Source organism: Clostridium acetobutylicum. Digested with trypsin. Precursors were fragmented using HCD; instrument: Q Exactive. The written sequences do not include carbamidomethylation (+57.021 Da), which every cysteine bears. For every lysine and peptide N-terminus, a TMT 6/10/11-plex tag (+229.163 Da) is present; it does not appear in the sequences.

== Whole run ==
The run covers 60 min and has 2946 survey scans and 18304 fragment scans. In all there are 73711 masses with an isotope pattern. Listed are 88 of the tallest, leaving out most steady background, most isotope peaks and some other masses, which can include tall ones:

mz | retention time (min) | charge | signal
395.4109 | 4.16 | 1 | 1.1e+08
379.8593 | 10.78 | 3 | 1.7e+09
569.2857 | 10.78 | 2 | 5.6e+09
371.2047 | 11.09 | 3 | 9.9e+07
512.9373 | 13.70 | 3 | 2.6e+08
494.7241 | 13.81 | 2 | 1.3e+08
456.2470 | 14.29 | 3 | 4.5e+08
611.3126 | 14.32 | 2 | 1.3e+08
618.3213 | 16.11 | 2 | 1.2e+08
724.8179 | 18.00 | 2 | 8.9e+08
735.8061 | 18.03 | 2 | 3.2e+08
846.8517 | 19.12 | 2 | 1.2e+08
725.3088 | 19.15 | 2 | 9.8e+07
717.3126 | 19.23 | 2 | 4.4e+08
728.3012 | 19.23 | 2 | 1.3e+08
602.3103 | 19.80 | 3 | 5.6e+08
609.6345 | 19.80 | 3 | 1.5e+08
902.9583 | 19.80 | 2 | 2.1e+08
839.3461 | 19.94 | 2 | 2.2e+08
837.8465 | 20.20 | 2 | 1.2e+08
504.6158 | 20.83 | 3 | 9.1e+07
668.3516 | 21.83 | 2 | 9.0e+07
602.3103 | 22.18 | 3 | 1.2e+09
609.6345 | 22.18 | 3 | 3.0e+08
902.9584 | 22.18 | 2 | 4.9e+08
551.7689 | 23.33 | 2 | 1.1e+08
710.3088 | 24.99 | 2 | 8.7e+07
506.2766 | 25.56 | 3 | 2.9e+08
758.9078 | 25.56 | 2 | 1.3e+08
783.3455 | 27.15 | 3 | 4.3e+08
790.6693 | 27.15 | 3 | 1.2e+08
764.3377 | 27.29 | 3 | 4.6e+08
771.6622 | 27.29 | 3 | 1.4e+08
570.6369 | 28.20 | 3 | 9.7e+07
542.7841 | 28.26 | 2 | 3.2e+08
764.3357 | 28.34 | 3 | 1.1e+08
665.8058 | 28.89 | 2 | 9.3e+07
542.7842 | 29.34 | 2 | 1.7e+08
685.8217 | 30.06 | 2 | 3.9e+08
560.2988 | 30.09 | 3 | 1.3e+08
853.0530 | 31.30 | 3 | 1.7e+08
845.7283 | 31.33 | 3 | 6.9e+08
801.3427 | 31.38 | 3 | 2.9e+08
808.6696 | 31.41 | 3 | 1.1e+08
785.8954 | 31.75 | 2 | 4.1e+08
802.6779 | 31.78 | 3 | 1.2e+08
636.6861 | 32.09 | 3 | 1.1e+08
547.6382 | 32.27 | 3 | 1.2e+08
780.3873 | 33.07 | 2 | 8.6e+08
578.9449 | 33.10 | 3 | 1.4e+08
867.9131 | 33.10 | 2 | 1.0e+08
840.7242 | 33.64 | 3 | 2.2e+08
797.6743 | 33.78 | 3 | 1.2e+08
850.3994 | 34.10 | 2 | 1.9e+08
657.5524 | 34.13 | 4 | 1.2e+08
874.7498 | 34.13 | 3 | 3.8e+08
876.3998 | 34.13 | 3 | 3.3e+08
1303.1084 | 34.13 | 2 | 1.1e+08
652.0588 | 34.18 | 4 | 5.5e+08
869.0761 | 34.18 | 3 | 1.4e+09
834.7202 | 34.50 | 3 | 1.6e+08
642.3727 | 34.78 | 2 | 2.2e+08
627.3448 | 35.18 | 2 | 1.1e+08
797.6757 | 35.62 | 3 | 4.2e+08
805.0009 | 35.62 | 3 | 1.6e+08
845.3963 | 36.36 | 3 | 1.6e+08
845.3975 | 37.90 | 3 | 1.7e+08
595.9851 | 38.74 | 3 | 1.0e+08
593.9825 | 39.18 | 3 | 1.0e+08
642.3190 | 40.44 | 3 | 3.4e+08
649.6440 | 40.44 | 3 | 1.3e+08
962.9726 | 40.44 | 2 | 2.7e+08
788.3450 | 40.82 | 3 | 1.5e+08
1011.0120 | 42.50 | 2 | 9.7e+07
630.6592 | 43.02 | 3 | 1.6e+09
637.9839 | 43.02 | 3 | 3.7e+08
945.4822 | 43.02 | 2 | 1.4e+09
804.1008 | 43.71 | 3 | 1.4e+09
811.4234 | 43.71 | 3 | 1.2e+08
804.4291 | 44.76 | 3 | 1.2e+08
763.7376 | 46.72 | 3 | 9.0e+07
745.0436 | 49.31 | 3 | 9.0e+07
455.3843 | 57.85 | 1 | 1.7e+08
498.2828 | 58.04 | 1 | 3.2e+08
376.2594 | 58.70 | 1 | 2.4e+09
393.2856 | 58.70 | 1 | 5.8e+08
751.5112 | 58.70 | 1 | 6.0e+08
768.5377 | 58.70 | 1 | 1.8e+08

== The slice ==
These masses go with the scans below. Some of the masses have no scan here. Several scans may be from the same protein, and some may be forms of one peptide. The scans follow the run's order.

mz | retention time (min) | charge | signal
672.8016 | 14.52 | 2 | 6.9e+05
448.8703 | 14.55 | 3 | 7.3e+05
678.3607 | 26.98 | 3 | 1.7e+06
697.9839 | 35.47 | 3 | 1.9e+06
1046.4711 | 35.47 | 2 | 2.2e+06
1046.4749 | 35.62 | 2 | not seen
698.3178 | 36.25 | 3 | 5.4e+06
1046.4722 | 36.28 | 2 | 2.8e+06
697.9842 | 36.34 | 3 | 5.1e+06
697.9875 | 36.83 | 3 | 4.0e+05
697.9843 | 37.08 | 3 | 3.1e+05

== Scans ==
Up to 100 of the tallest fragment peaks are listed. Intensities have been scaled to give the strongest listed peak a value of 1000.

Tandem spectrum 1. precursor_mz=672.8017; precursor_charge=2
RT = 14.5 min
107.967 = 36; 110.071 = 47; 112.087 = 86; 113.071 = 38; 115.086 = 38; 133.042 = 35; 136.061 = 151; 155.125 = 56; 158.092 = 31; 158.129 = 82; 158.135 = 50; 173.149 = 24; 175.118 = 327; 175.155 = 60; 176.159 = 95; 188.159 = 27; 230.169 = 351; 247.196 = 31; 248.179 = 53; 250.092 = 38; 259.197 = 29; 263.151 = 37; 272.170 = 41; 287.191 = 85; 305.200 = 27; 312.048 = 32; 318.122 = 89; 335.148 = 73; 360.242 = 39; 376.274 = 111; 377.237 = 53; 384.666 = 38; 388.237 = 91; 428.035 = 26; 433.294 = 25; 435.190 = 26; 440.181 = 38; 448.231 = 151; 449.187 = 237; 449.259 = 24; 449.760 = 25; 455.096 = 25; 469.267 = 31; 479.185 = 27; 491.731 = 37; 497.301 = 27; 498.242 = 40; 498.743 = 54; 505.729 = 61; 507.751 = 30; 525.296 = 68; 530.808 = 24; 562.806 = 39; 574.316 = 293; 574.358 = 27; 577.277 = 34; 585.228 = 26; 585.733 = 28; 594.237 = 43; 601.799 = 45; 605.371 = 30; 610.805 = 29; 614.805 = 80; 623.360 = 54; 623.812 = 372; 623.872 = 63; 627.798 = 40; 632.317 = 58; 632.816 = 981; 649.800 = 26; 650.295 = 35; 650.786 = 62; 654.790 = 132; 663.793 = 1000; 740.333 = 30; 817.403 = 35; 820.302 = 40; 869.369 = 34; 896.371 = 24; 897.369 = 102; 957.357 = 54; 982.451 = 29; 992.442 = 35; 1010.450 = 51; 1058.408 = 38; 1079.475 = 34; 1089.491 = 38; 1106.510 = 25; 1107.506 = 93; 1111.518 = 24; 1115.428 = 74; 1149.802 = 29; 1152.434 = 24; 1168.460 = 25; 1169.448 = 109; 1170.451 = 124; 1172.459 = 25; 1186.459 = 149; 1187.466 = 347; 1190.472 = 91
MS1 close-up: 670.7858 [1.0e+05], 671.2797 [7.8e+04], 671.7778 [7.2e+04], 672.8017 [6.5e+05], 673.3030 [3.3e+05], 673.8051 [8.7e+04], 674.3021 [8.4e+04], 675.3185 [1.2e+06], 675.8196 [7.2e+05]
Interpreted peaks:
mz,ion
175.118,y1
335.148,y2
448.231,y3
577.277,y4
820.302,y5
957.357,y6
479.185,y6 2+
1058.408,y7
287.191,b1
388.237,b2
525.296,b3
384.666,b4 2+
897.369,b5
449.187,b5 2+
1010.450,b6
505.729,b6 2+
158.092,y1-NH3
318.122,y2-NH3
440.181,b5-H2O 2+
992.442,b6-H2O
259.197,a1
360.242,a2
497.301,a3
869.369,a5
982.451,a6
623.812,precursor-H3PO4 2+
663.793,precursor-H2O 2+
110.071,Imm-H
112.087,Imm-R-NH3
133.042,Imm-C(cam)
230.169,intact tag
Call: GTHY[Phospho]ELCR 99%
Protein: Deoxycytidylate deaminase (CA_C2876, Q97F76)

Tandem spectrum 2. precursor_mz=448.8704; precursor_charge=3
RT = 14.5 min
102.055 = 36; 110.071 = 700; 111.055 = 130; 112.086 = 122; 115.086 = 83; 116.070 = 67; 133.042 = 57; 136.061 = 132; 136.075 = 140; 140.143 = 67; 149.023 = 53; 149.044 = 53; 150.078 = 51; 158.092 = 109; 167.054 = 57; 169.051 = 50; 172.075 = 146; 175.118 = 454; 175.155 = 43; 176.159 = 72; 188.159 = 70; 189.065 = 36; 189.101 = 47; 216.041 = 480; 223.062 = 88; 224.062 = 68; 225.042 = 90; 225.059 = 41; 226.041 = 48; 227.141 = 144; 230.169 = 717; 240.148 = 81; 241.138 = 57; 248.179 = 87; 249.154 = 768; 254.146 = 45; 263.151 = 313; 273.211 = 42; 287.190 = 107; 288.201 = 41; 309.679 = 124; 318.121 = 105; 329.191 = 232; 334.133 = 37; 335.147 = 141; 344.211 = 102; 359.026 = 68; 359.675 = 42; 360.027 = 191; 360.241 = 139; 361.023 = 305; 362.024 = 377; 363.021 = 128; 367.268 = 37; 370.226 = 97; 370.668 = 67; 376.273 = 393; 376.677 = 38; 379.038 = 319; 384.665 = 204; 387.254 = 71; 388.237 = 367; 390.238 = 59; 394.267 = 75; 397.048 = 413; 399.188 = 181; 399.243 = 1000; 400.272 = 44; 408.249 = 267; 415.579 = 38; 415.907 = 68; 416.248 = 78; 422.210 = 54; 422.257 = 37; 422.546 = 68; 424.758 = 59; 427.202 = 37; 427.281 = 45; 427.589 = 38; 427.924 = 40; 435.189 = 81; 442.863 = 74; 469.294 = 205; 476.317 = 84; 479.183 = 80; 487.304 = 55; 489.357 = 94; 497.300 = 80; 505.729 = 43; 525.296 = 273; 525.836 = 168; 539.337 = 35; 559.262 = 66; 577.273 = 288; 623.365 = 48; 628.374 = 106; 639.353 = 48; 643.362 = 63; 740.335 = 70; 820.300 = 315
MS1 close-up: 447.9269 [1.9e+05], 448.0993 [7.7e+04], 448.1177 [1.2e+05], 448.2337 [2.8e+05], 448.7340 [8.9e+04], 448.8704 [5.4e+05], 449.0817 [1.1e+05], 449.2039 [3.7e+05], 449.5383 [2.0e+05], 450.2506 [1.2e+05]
The same neutral mass as scan 1, at another charge and at about the same time. Shared peaks include scan 1's b3, b4 2+, b6 2+, y1, y2, y4, y5 and y6 2+.
Interpreted peaks:
mz,ion
175.118,y1
335.147,y2
577.273,y4
820.300,y5
479.183,y6 2+
287.190,b1
388.237,b2
525.296,b3
263.151,b3 2+
384.665,b4 2+
505.729,b6 2+
158.092,y1-NH3
318.121,y2-NH3
559.262,y4-H2O
370.226,b2-H2O
254.146,b3-H2O 2+
360.241,a2
497.300,a3
442.863,precursor-H2O 3+
102.055,Imm-E
110.071,Imm-H
112.086,Imm-R-NH3
133.042,Imm-C(cam)
136.075,Imm-Y
216.041,Imm-Y(ph)
230.169,intact tag
Call: GTHY[Phospho]ELCR 99%
Protein: Deoxycytidylate deaminase (CA_C2876, Q97F76)

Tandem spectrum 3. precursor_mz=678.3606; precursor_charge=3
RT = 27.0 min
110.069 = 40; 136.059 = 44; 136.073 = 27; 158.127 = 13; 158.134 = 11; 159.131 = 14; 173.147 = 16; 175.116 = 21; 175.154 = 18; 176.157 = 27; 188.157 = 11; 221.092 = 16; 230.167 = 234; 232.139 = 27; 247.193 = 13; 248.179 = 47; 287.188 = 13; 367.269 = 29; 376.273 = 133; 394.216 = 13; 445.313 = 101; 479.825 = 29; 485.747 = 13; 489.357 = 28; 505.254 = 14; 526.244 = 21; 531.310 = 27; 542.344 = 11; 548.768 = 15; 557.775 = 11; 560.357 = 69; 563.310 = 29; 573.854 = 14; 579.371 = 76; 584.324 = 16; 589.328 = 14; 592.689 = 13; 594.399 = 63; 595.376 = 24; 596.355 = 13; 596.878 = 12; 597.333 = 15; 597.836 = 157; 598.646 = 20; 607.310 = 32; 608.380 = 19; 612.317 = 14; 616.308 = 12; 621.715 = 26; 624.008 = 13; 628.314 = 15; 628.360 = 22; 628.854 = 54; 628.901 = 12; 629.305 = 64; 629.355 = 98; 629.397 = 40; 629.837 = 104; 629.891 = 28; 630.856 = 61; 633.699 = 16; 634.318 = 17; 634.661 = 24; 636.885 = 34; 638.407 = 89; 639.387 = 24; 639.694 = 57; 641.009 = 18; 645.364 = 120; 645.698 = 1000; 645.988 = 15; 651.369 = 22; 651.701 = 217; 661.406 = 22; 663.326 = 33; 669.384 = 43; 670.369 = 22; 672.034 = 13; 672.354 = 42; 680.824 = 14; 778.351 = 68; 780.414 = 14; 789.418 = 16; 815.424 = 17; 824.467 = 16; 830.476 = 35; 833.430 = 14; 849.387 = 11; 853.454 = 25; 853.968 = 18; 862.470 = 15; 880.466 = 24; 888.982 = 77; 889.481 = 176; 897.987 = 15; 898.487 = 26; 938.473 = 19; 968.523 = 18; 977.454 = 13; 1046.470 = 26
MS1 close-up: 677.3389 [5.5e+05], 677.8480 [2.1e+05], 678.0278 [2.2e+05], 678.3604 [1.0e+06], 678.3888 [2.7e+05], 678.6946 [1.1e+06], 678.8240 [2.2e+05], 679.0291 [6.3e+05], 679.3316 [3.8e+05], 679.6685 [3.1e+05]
Interpreted peaks:
mz,ion
376.273,y1
367.269,y2 2+
445.313,y4 2+
628.360,y7 2+
287.188,b1
663.326,b4
778.351,b5
849.387,b6
977.454,b7
479.825,y5-H3PO4 2+
584.324,y6-NH3 2+
579.371,y7-H3PO4 2+
636.885,y8-H3PO4 2+
1046.470,b8-H3PO4
780.414,b11-H3PO4 2+
645.698,precursor-H3PO4 3+
672.354,precursor-H2O 3+
230.167,intact tag
Call: GNFDDAQS[Phospho]GVKK 99%
Protein: Threonine synthase (thrC, Q97KC0)

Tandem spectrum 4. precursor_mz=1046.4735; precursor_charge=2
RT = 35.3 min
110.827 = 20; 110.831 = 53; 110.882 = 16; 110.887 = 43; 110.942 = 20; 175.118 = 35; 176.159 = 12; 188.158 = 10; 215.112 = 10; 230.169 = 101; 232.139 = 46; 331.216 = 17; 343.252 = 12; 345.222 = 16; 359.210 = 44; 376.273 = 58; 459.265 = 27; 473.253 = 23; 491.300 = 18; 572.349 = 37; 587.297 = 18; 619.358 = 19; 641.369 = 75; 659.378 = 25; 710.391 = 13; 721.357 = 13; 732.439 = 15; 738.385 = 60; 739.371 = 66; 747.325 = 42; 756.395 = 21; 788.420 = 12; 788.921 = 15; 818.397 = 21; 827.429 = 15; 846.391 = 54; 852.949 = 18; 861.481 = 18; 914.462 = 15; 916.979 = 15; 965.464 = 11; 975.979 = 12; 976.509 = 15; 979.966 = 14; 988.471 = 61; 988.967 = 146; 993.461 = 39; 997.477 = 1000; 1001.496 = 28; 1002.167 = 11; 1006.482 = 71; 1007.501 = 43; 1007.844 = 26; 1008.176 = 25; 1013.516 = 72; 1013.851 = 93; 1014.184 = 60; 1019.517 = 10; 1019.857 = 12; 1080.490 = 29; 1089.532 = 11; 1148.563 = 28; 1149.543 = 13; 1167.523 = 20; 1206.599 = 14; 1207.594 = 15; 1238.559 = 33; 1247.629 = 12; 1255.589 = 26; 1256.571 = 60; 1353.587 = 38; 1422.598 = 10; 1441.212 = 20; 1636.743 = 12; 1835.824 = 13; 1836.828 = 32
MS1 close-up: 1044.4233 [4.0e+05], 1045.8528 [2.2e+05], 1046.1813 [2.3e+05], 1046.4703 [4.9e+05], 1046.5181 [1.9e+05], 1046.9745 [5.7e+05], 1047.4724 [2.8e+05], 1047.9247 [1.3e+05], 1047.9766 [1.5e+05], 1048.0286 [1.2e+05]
Interpreted peaks:
mz,ion
175.118,y1
232.139,y2
345.222,y3
459.265,y4
572.349,y5
359.210,b1
473.253,b2
587.297,b3
747.325,b4
846.391,b5
993.461,b6
1080.490,b7
1167.523,b8
1238.559,b9
1353.587,b10
215.112,y2-NH3
641.369,y6-H3PO4
756.395,y7-H3PO4
827.429,y8-H3PO4
914.462,y9-H3PO4
1001.496,y10-H3PO4
1148.563,y11-H3PO4
1247.629,y12-H3PO4
1422.598,b11-H3PO4
331.216,a1
818.397,a5
965.464,a6
997.477,precursor-H3PO4 2+
230.169,intact tag
Call: ENNCVFSSAN[Deamidated]S[Phospho]INIGR 90%
Protein: Threonine synthase (thrC, Q97KC0)

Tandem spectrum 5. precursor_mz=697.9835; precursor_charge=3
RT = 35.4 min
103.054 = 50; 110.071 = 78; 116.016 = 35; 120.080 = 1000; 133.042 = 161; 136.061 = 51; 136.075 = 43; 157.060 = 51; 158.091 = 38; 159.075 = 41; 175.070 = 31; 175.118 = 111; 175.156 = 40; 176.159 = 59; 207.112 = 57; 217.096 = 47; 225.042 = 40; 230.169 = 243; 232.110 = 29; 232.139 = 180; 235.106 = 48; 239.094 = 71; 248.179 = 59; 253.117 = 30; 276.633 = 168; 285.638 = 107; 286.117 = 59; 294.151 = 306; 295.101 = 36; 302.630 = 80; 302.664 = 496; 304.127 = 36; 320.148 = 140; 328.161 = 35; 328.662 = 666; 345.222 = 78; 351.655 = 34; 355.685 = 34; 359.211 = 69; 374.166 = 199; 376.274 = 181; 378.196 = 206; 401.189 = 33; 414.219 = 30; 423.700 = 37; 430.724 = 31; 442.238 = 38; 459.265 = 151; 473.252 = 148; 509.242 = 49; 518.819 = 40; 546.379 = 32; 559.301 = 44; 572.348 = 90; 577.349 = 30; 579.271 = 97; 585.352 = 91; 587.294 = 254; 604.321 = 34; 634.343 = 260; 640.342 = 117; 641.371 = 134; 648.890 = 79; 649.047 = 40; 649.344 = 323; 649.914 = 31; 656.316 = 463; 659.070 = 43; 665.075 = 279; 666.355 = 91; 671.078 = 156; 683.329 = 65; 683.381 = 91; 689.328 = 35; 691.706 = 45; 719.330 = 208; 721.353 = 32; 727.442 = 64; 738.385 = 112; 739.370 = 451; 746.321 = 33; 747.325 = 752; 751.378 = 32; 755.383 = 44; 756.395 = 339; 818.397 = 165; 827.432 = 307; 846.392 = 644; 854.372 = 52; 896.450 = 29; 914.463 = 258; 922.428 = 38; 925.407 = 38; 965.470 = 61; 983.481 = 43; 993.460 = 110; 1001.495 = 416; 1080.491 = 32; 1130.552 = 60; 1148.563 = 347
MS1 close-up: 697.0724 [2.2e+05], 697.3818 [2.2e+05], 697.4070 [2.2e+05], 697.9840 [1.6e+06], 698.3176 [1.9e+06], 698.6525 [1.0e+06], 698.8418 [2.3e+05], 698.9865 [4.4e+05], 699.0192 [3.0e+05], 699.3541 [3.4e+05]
The same neutral mass as scan 4, at another charge and at about the same time. A modification may sit on another residue here, which would move the fragments between the two sites. The peaks in common include that scan's b5, b6, b7, y1, y2, y3, y4 and y5.
Interpreted peaks:
mz,ion
175.118,y1
232.139,y2
345.222,y3
459.265,y4
572.348,y5
359.211,b1
473.252,b2
587.294,b3
747.325,b4
846.392,b5
993.460,b6
1080.491,b7
158.091,y1-NH3
442.238,y4-NH3
641.371,y6-H2O
756.395,y7-H2O
827.432,y8-H2O
414.219,y8-H2O 2+
914.463,y9-H3PO4
1001.495,y10-H3PO4
1148.563,y11-H3PO4
559.301,a3
719.330,a4
818.397,a5
965.470,a6
207.112,int(FS-CO)
217.096,int(FS-H2O)
235.106,int(FS)
120.080,Imm-F
133.042,Imm-C(cam)
230.169,intact tag
Call: ENNCVFSS[Phospho]AN[Deamidated]SINIGR 90%
Protein: Threonine synthase (thrC, Q97KC0)

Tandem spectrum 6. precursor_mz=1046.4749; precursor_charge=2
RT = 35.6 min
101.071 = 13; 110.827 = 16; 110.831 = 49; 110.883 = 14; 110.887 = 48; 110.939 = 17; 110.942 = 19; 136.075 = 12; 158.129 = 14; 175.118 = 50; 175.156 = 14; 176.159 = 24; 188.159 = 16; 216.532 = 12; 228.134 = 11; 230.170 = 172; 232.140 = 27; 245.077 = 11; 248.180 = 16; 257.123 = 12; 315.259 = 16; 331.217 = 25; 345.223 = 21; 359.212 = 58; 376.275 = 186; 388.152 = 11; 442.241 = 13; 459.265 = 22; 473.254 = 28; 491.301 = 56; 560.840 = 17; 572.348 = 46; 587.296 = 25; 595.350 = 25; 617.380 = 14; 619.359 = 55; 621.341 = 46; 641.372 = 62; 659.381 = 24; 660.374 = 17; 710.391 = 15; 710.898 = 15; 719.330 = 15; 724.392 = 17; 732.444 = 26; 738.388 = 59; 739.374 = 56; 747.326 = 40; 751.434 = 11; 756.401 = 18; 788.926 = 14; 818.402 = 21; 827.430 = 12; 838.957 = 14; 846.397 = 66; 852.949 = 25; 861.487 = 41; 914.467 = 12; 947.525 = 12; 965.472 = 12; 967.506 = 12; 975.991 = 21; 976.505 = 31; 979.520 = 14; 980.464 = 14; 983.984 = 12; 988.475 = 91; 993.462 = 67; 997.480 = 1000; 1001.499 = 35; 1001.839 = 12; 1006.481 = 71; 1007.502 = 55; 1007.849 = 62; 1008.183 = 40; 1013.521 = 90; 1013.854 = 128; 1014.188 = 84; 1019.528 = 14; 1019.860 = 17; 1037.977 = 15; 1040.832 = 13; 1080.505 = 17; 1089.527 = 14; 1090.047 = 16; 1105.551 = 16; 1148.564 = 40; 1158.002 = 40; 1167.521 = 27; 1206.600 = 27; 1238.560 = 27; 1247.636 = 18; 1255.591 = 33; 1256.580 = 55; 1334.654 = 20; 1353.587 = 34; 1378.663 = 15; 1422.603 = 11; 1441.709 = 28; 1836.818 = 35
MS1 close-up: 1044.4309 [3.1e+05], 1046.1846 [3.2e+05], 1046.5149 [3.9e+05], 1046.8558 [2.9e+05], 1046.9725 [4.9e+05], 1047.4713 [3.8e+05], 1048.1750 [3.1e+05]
Same precursor as scan 4 and at about the same time. Recurring here: scan 4's b8, b9, b10, y1, y2, y3, y4 and y5.
Interpreted peaks:
mz,ion
175.118,y1
232.140,y2
345.223,y3
459.265,y4
572.348,y5
359.212,b1
473.254,b2
587.296,b3
747.326,b4
846.397,b5
993.462,b6
1167.521,b8
1238.560,b9
1353.587,b10
442.241,y4-NH3
641.372,y6-H3PO4
756.401,y7-H3PO4
827.430,y8-H3PO4
914.467,y9-H3PO4
1001.499,y10-H3PO4
1148.564,y11-H3PO4
1247.636,y12-H3PO4
1422.603,b11-H3PO4
331.217,a1
719.330,a4
818.402,a5
965.472,a6
997.480,precursor-H3PO4 2+
228.134,int(IN)
230.170,intact tag
Call: ENNCVFSSAN[Deamidated]S[Phospho]INIGR 90%
Protein: Threonine synthase (thrC, Q97KC0)

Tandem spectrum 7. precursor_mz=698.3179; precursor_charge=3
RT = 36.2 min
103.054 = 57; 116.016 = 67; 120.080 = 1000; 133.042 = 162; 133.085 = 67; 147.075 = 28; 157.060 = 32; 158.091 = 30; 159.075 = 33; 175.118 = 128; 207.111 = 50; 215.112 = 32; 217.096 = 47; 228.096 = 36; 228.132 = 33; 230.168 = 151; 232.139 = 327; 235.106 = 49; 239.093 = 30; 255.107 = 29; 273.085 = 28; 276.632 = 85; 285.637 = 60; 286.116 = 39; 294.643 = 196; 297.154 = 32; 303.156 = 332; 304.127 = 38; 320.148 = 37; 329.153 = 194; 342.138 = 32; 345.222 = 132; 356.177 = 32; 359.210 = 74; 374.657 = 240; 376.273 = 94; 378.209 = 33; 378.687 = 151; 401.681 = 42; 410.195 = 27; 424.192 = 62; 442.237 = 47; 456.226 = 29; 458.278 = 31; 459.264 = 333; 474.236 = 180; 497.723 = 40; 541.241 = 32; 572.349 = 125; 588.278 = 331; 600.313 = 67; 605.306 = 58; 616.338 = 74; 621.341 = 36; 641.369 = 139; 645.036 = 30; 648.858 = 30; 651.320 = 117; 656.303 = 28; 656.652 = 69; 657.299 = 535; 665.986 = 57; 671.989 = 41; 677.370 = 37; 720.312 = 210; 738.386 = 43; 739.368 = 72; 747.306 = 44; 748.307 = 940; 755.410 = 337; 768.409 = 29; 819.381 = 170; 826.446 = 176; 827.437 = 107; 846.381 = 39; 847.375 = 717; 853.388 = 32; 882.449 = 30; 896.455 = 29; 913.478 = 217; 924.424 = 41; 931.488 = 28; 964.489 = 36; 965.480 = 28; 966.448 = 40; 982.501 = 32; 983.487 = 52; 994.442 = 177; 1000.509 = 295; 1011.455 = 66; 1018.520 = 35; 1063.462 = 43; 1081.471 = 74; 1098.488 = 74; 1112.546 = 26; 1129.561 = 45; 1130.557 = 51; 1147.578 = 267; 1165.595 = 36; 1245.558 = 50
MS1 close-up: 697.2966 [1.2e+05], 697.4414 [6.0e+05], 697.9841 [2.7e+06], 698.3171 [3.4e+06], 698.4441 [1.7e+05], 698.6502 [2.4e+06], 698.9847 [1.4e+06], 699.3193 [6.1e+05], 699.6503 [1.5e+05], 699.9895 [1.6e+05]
Interpreted peaks:
mz,ion
175.118,y1
232.139,y2
345.222,y3
459.264,y4
572.349,y5
853.388,y7
924.424,y8
1011.455,y9
1098.488,y10
1245.558,y11
359.210,b1
474.236,b2
588.278,b3
748.307,b4
847.375,b5
994.442,b6
1081.471,b7
158.091,y1-NH3
215.112,y2-NH3
442.237,y4-NH3
641.369,y6-H3PO4
755.410,y7-H3PO4
378.209,y7-H3PO4 2+
826.446,y8-H3PO4
913.478,y9-H3PO4
1000.509,y10-H3PO4
1147.578,y11-H3PO4
456.226,b2-H2O
1063.462,b7-H2O
720.312,a4
819.381,a5
966.448,a6
159.075,int(SA)
207.111,int(FS-CO)
217.096,int(FS-H2O)
228.132,int(IN)
235.106,int(FS)
120.080,Imm-F
133.042,Imm-C(cam)
230.168,intact tag
Call: EN[Deamidated]NCVFSSANS[Phospho]INIGR with an M+1 precursor 90%
Protein: Threonine synthase (thrC, Q97KC0)

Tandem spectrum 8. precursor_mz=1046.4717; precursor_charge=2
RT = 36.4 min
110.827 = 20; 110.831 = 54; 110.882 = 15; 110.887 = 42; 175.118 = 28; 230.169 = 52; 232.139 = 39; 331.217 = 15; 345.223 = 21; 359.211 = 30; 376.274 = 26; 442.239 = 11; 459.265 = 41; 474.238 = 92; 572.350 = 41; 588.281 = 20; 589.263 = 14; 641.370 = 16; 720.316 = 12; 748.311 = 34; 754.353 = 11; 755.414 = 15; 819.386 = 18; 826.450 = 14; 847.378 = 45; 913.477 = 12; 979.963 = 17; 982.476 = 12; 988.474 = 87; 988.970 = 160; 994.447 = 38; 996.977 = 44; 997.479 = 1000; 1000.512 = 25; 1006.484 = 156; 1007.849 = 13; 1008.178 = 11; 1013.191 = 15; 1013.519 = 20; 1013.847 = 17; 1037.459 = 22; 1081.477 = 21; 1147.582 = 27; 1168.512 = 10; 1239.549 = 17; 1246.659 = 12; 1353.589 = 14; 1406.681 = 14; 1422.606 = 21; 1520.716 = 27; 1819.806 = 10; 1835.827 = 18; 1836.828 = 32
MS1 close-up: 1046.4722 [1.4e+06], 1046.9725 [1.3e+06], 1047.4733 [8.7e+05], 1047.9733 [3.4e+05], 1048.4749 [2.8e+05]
The same neutral mass as scan 5, at another charge. A modification may sit on another residue here, which would move the fragments between the two sites. Recurring here: that scan's b1, y1, y2, y3, y4 and y5.
Interpreted peaks:
mz,ion
175.118,y1
232.139,y2
345.223,y3
459.265,y4
572.350,y5
359.211,b1
474.238,b2
588.281,b3
748.311,b4
847.378,b5
994.447,b6
442.239,y4-NH3
641.370,y6-H2O
755.414,y7-H2O
826.450,y8-H2O
913.477,y9-H2O
1000.512,y10-H3PO4
1147.582,y11-H3PO4
1246.659,y12-H3PO4
1406.681,y13-H3PO4
1520.716,y14-H3PO4
1422.606,b11-H3PO4
331.217,a1
720.316,a4
819.386,a5
997.479,precursor-H3PO4 2+
1037.459,precursor-H2O 2+
230.169,intact tag
Call: EN[Deamidated]NCVFS[Phospho]SANSINIGR 90%
Protein: Threonine synthase (thrC, Q97KC0)

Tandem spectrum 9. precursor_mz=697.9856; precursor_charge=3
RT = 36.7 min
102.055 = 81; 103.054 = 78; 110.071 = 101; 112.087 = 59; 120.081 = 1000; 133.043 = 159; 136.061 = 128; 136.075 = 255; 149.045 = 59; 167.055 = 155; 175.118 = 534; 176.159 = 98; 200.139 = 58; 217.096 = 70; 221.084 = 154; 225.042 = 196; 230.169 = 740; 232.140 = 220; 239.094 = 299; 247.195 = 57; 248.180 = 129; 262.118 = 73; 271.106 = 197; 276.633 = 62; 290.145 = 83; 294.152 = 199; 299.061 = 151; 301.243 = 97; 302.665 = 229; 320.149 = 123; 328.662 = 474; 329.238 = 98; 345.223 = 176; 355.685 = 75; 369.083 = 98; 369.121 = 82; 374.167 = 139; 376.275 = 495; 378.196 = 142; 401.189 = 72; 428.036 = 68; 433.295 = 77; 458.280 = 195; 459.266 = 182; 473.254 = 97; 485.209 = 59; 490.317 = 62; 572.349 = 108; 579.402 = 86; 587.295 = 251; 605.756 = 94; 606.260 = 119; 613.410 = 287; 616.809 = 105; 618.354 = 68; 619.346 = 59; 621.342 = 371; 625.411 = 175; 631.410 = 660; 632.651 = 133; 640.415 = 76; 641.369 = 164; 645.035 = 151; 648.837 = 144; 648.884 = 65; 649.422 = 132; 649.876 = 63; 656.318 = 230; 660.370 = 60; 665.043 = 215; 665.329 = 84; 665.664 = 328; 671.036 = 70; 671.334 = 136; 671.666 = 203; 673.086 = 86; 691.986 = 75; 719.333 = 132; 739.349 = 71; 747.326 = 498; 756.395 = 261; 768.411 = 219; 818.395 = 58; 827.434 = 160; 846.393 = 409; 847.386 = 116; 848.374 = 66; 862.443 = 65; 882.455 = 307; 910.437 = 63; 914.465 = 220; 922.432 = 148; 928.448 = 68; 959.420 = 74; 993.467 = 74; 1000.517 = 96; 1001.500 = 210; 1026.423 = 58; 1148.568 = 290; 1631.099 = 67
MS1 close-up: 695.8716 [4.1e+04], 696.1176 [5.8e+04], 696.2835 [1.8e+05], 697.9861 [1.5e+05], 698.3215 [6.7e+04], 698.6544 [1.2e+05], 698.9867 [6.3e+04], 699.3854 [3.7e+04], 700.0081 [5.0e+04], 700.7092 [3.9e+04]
The same neutral mass as scan 6, in a different charge state. The peaks in common include scan 6's b4, b5, b6, y1, y2, y3, y4 and y5.
Interpreted peaks:
mz,ion
175.118,y1
232.140,y2
345.223,y3
459.266,y4
572.349,y5
739.349,y6
473.254,b2
587.295,b3
747.326,b4
846.393,b5
993.467,b6
641.369,y6-H3PO4
756.395,y7-H3PO4
827.434,y8-H3PO4
914.465,y9-H3PO4
1001.500,y10-H3PO4
1148.568,y11-H3PO4
719.333,a4
818.395,a5
102.055,Imm-E
112.087,Imm-R-NH3
120.081,Imm-F
133.043,Imm-C(cam)
230.169,intact tag
Call: ENNCVFSSAN[Deamidated]S[Phospho]INIGR 90%
Protein: Threonine synthase (thrC, Q97KC0)

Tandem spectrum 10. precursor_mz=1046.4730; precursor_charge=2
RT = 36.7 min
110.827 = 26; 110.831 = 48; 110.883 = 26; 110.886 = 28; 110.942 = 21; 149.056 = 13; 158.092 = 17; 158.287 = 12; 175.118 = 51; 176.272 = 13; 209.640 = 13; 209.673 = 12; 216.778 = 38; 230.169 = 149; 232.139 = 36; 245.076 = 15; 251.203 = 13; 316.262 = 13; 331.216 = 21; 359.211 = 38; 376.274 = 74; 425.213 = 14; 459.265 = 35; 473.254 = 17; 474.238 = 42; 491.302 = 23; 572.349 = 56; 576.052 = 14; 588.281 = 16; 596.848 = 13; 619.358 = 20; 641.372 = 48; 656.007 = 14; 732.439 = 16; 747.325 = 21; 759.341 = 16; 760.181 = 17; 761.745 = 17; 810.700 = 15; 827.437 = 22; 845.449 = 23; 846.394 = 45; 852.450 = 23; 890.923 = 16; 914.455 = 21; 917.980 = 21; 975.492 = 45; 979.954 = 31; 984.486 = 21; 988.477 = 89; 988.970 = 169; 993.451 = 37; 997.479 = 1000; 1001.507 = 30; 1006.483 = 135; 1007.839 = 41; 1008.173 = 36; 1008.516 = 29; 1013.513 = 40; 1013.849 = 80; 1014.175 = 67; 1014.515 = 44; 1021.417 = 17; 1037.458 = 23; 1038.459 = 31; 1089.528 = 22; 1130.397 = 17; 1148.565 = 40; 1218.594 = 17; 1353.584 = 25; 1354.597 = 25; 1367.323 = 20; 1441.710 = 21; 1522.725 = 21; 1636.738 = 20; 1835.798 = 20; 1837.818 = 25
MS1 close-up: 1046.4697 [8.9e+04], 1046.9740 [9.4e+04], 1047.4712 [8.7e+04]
Same precursor as scan 4. A modification may sit on another residue here, which would move the fragments between the two sites. Shared peaks include that scan's b1, b2, b4, b5, y1, y2, y4 and y5.
Interpreted peaks:
mz,ion
175.118,y1
232.139,y2
459.265,y4
572.349,y5
845.449,y8
359.211,b1
473.254,b2
747.325,b4
846.394,b5
158.092,y1-NH3
641.372,y6-H2O
827.437,y8-H2O
1148.565,y11-H3PO4
331.216,a1
997.479,precursor-H3PO4 2+
1037.458,precursor-H2O 2+
230.169,intact tag
Call: ENNCVFS[Phospho]SAN[Deamidated]SINIGR 85%; alternatively something unlisted 15%
Protein: Threonine synthase (thrC, Q97KC0)

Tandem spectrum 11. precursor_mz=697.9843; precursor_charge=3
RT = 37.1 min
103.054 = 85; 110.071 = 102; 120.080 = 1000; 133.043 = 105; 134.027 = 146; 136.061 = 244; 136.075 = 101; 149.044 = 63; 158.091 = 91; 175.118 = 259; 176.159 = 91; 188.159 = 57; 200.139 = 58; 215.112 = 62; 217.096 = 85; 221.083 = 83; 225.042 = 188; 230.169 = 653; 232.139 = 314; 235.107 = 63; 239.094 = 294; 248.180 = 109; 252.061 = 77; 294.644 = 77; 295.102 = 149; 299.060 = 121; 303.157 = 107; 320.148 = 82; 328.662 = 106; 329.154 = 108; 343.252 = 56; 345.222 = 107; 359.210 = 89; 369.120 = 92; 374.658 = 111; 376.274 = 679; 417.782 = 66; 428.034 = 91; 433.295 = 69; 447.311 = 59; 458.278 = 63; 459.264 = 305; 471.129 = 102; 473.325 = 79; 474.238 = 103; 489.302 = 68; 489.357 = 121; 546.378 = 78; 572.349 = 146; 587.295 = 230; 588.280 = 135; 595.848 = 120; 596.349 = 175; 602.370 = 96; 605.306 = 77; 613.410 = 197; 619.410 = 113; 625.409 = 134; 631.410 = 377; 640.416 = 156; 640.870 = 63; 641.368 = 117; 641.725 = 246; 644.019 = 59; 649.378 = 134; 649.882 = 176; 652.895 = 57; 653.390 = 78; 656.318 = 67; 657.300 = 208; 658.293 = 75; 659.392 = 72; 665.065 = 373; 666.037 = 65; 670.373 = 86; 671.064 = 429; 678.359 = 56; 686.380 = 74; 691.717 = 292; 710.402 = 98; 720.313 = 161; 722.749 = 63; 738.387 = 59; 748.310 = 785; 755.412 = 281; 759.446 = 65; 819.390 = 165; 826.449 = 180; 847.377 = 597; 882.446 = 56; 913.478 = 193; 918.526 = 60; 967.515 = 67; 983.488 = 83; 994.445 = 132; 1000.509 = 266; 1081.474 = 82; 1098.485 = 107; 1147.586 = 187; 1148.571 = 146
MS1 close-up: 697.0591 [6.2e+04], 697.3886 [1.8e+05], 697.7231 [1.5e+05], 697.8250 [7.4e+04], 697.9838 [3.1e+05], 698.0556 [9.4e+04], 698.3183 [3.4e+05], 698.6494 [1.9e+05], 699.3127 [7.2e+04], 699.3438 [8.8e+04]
The same neutral mass as scan 10, in a different charge state and at about the same time. A modification may sit on another residue here, which would move the fragments between the two sites. Shared peaks include scan 10's b1, y1, y2, y4 and y5.
Interpreted peaks:
mz,ion
175.118,y1
232.139,y2
345.222,y3
459.264,y4
572.349,y5
1098.485,y10
359.210,b1
474.238,b2
588.280,b3
748.310,b4
847.377,b5
994.445,b6
158.091,y1-NH3
215.112,y2-NH3
641.368,y6-H2O
755.412,y7-H2O
826.449,y8-H2O
913.478,y9-H2O
1000.509,y10-H3PO4
1147.586,y11-H3PO4
720.313,a4
120.080,Imm-F
133.043,Imm-C(cam)
230.169,intact tag
Call: EN[Deamidated]NCVFS[Phospho]SANSINIGR 85%; alternatively something unlisted 15%
Protein: Threonine synthase (thrC, Q97KC0)

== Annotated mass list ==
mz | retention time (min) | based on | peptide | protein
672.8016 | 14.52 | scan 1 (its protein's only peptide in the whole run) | GTHY[Phospho]ELCR | Deoxycytidylate deaminase (Q97F76) (rests on one peptide)
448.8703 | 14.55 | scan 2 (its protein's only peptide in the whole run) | GTHY[Phospho]ELCR | Deoxycytidylate deaminase (Q97F76) (rests on one peptide)
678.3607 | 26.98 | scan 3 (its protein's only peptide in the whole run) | GNFDDAQS[Phospho]GVKK | thrC (rests on one peptide)
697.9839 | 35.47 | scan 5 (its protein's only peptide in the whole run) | ENNCVFSS[Phospho]AN[Deamidated]SINIGR | thrC (rests on one peptide)
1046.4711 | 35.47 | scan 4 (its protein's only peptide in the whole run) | ENNCVFSSAN[Deamidated]S[Phospho]INIGR | thrC (rests on one peptide)
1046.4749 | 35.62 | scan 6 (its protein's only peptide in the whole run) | ENNCVFSSAN[Deamidated]S[Phospho]INIGR | thrC (rests on one peptide)
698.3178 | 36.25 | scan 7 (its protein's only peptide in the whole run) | EN[Deamidated]NCVFSSANS[Phospho]INIGR with an M+1 precursor | thrC (rests on one peptide)
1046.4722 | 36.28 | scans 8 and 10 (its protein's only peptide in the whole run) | EN[Deamidated]NCVFS[Phospho]SANSINIGR | thrC (rests on one peptide)
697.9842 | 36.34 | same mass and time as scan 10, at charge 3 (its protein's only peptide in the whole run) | ENNCVFS[Phospho]SAN[Deamidated]SINIGR | thrC (rests on one peptide)
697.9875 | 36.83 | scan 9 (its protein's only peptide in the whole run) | ENNCVFSSAN[Deamidated]S[Phospho]INIGR | thrC (rests on one peptide)
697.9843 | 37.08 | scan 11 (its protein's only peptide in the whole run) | EN[Deamidated]NCVFS[Phospho]SANSINIGR | thrC (rests on one peptide)

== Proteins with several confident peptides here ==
- Scans 3, 4, 5, 6, 7, 8, 9, 10 and 11: 2 peptides of Threonine synthase (thrC, Q97KC0). These scans cover residues 195-206 and 219-234 of its 496 residues.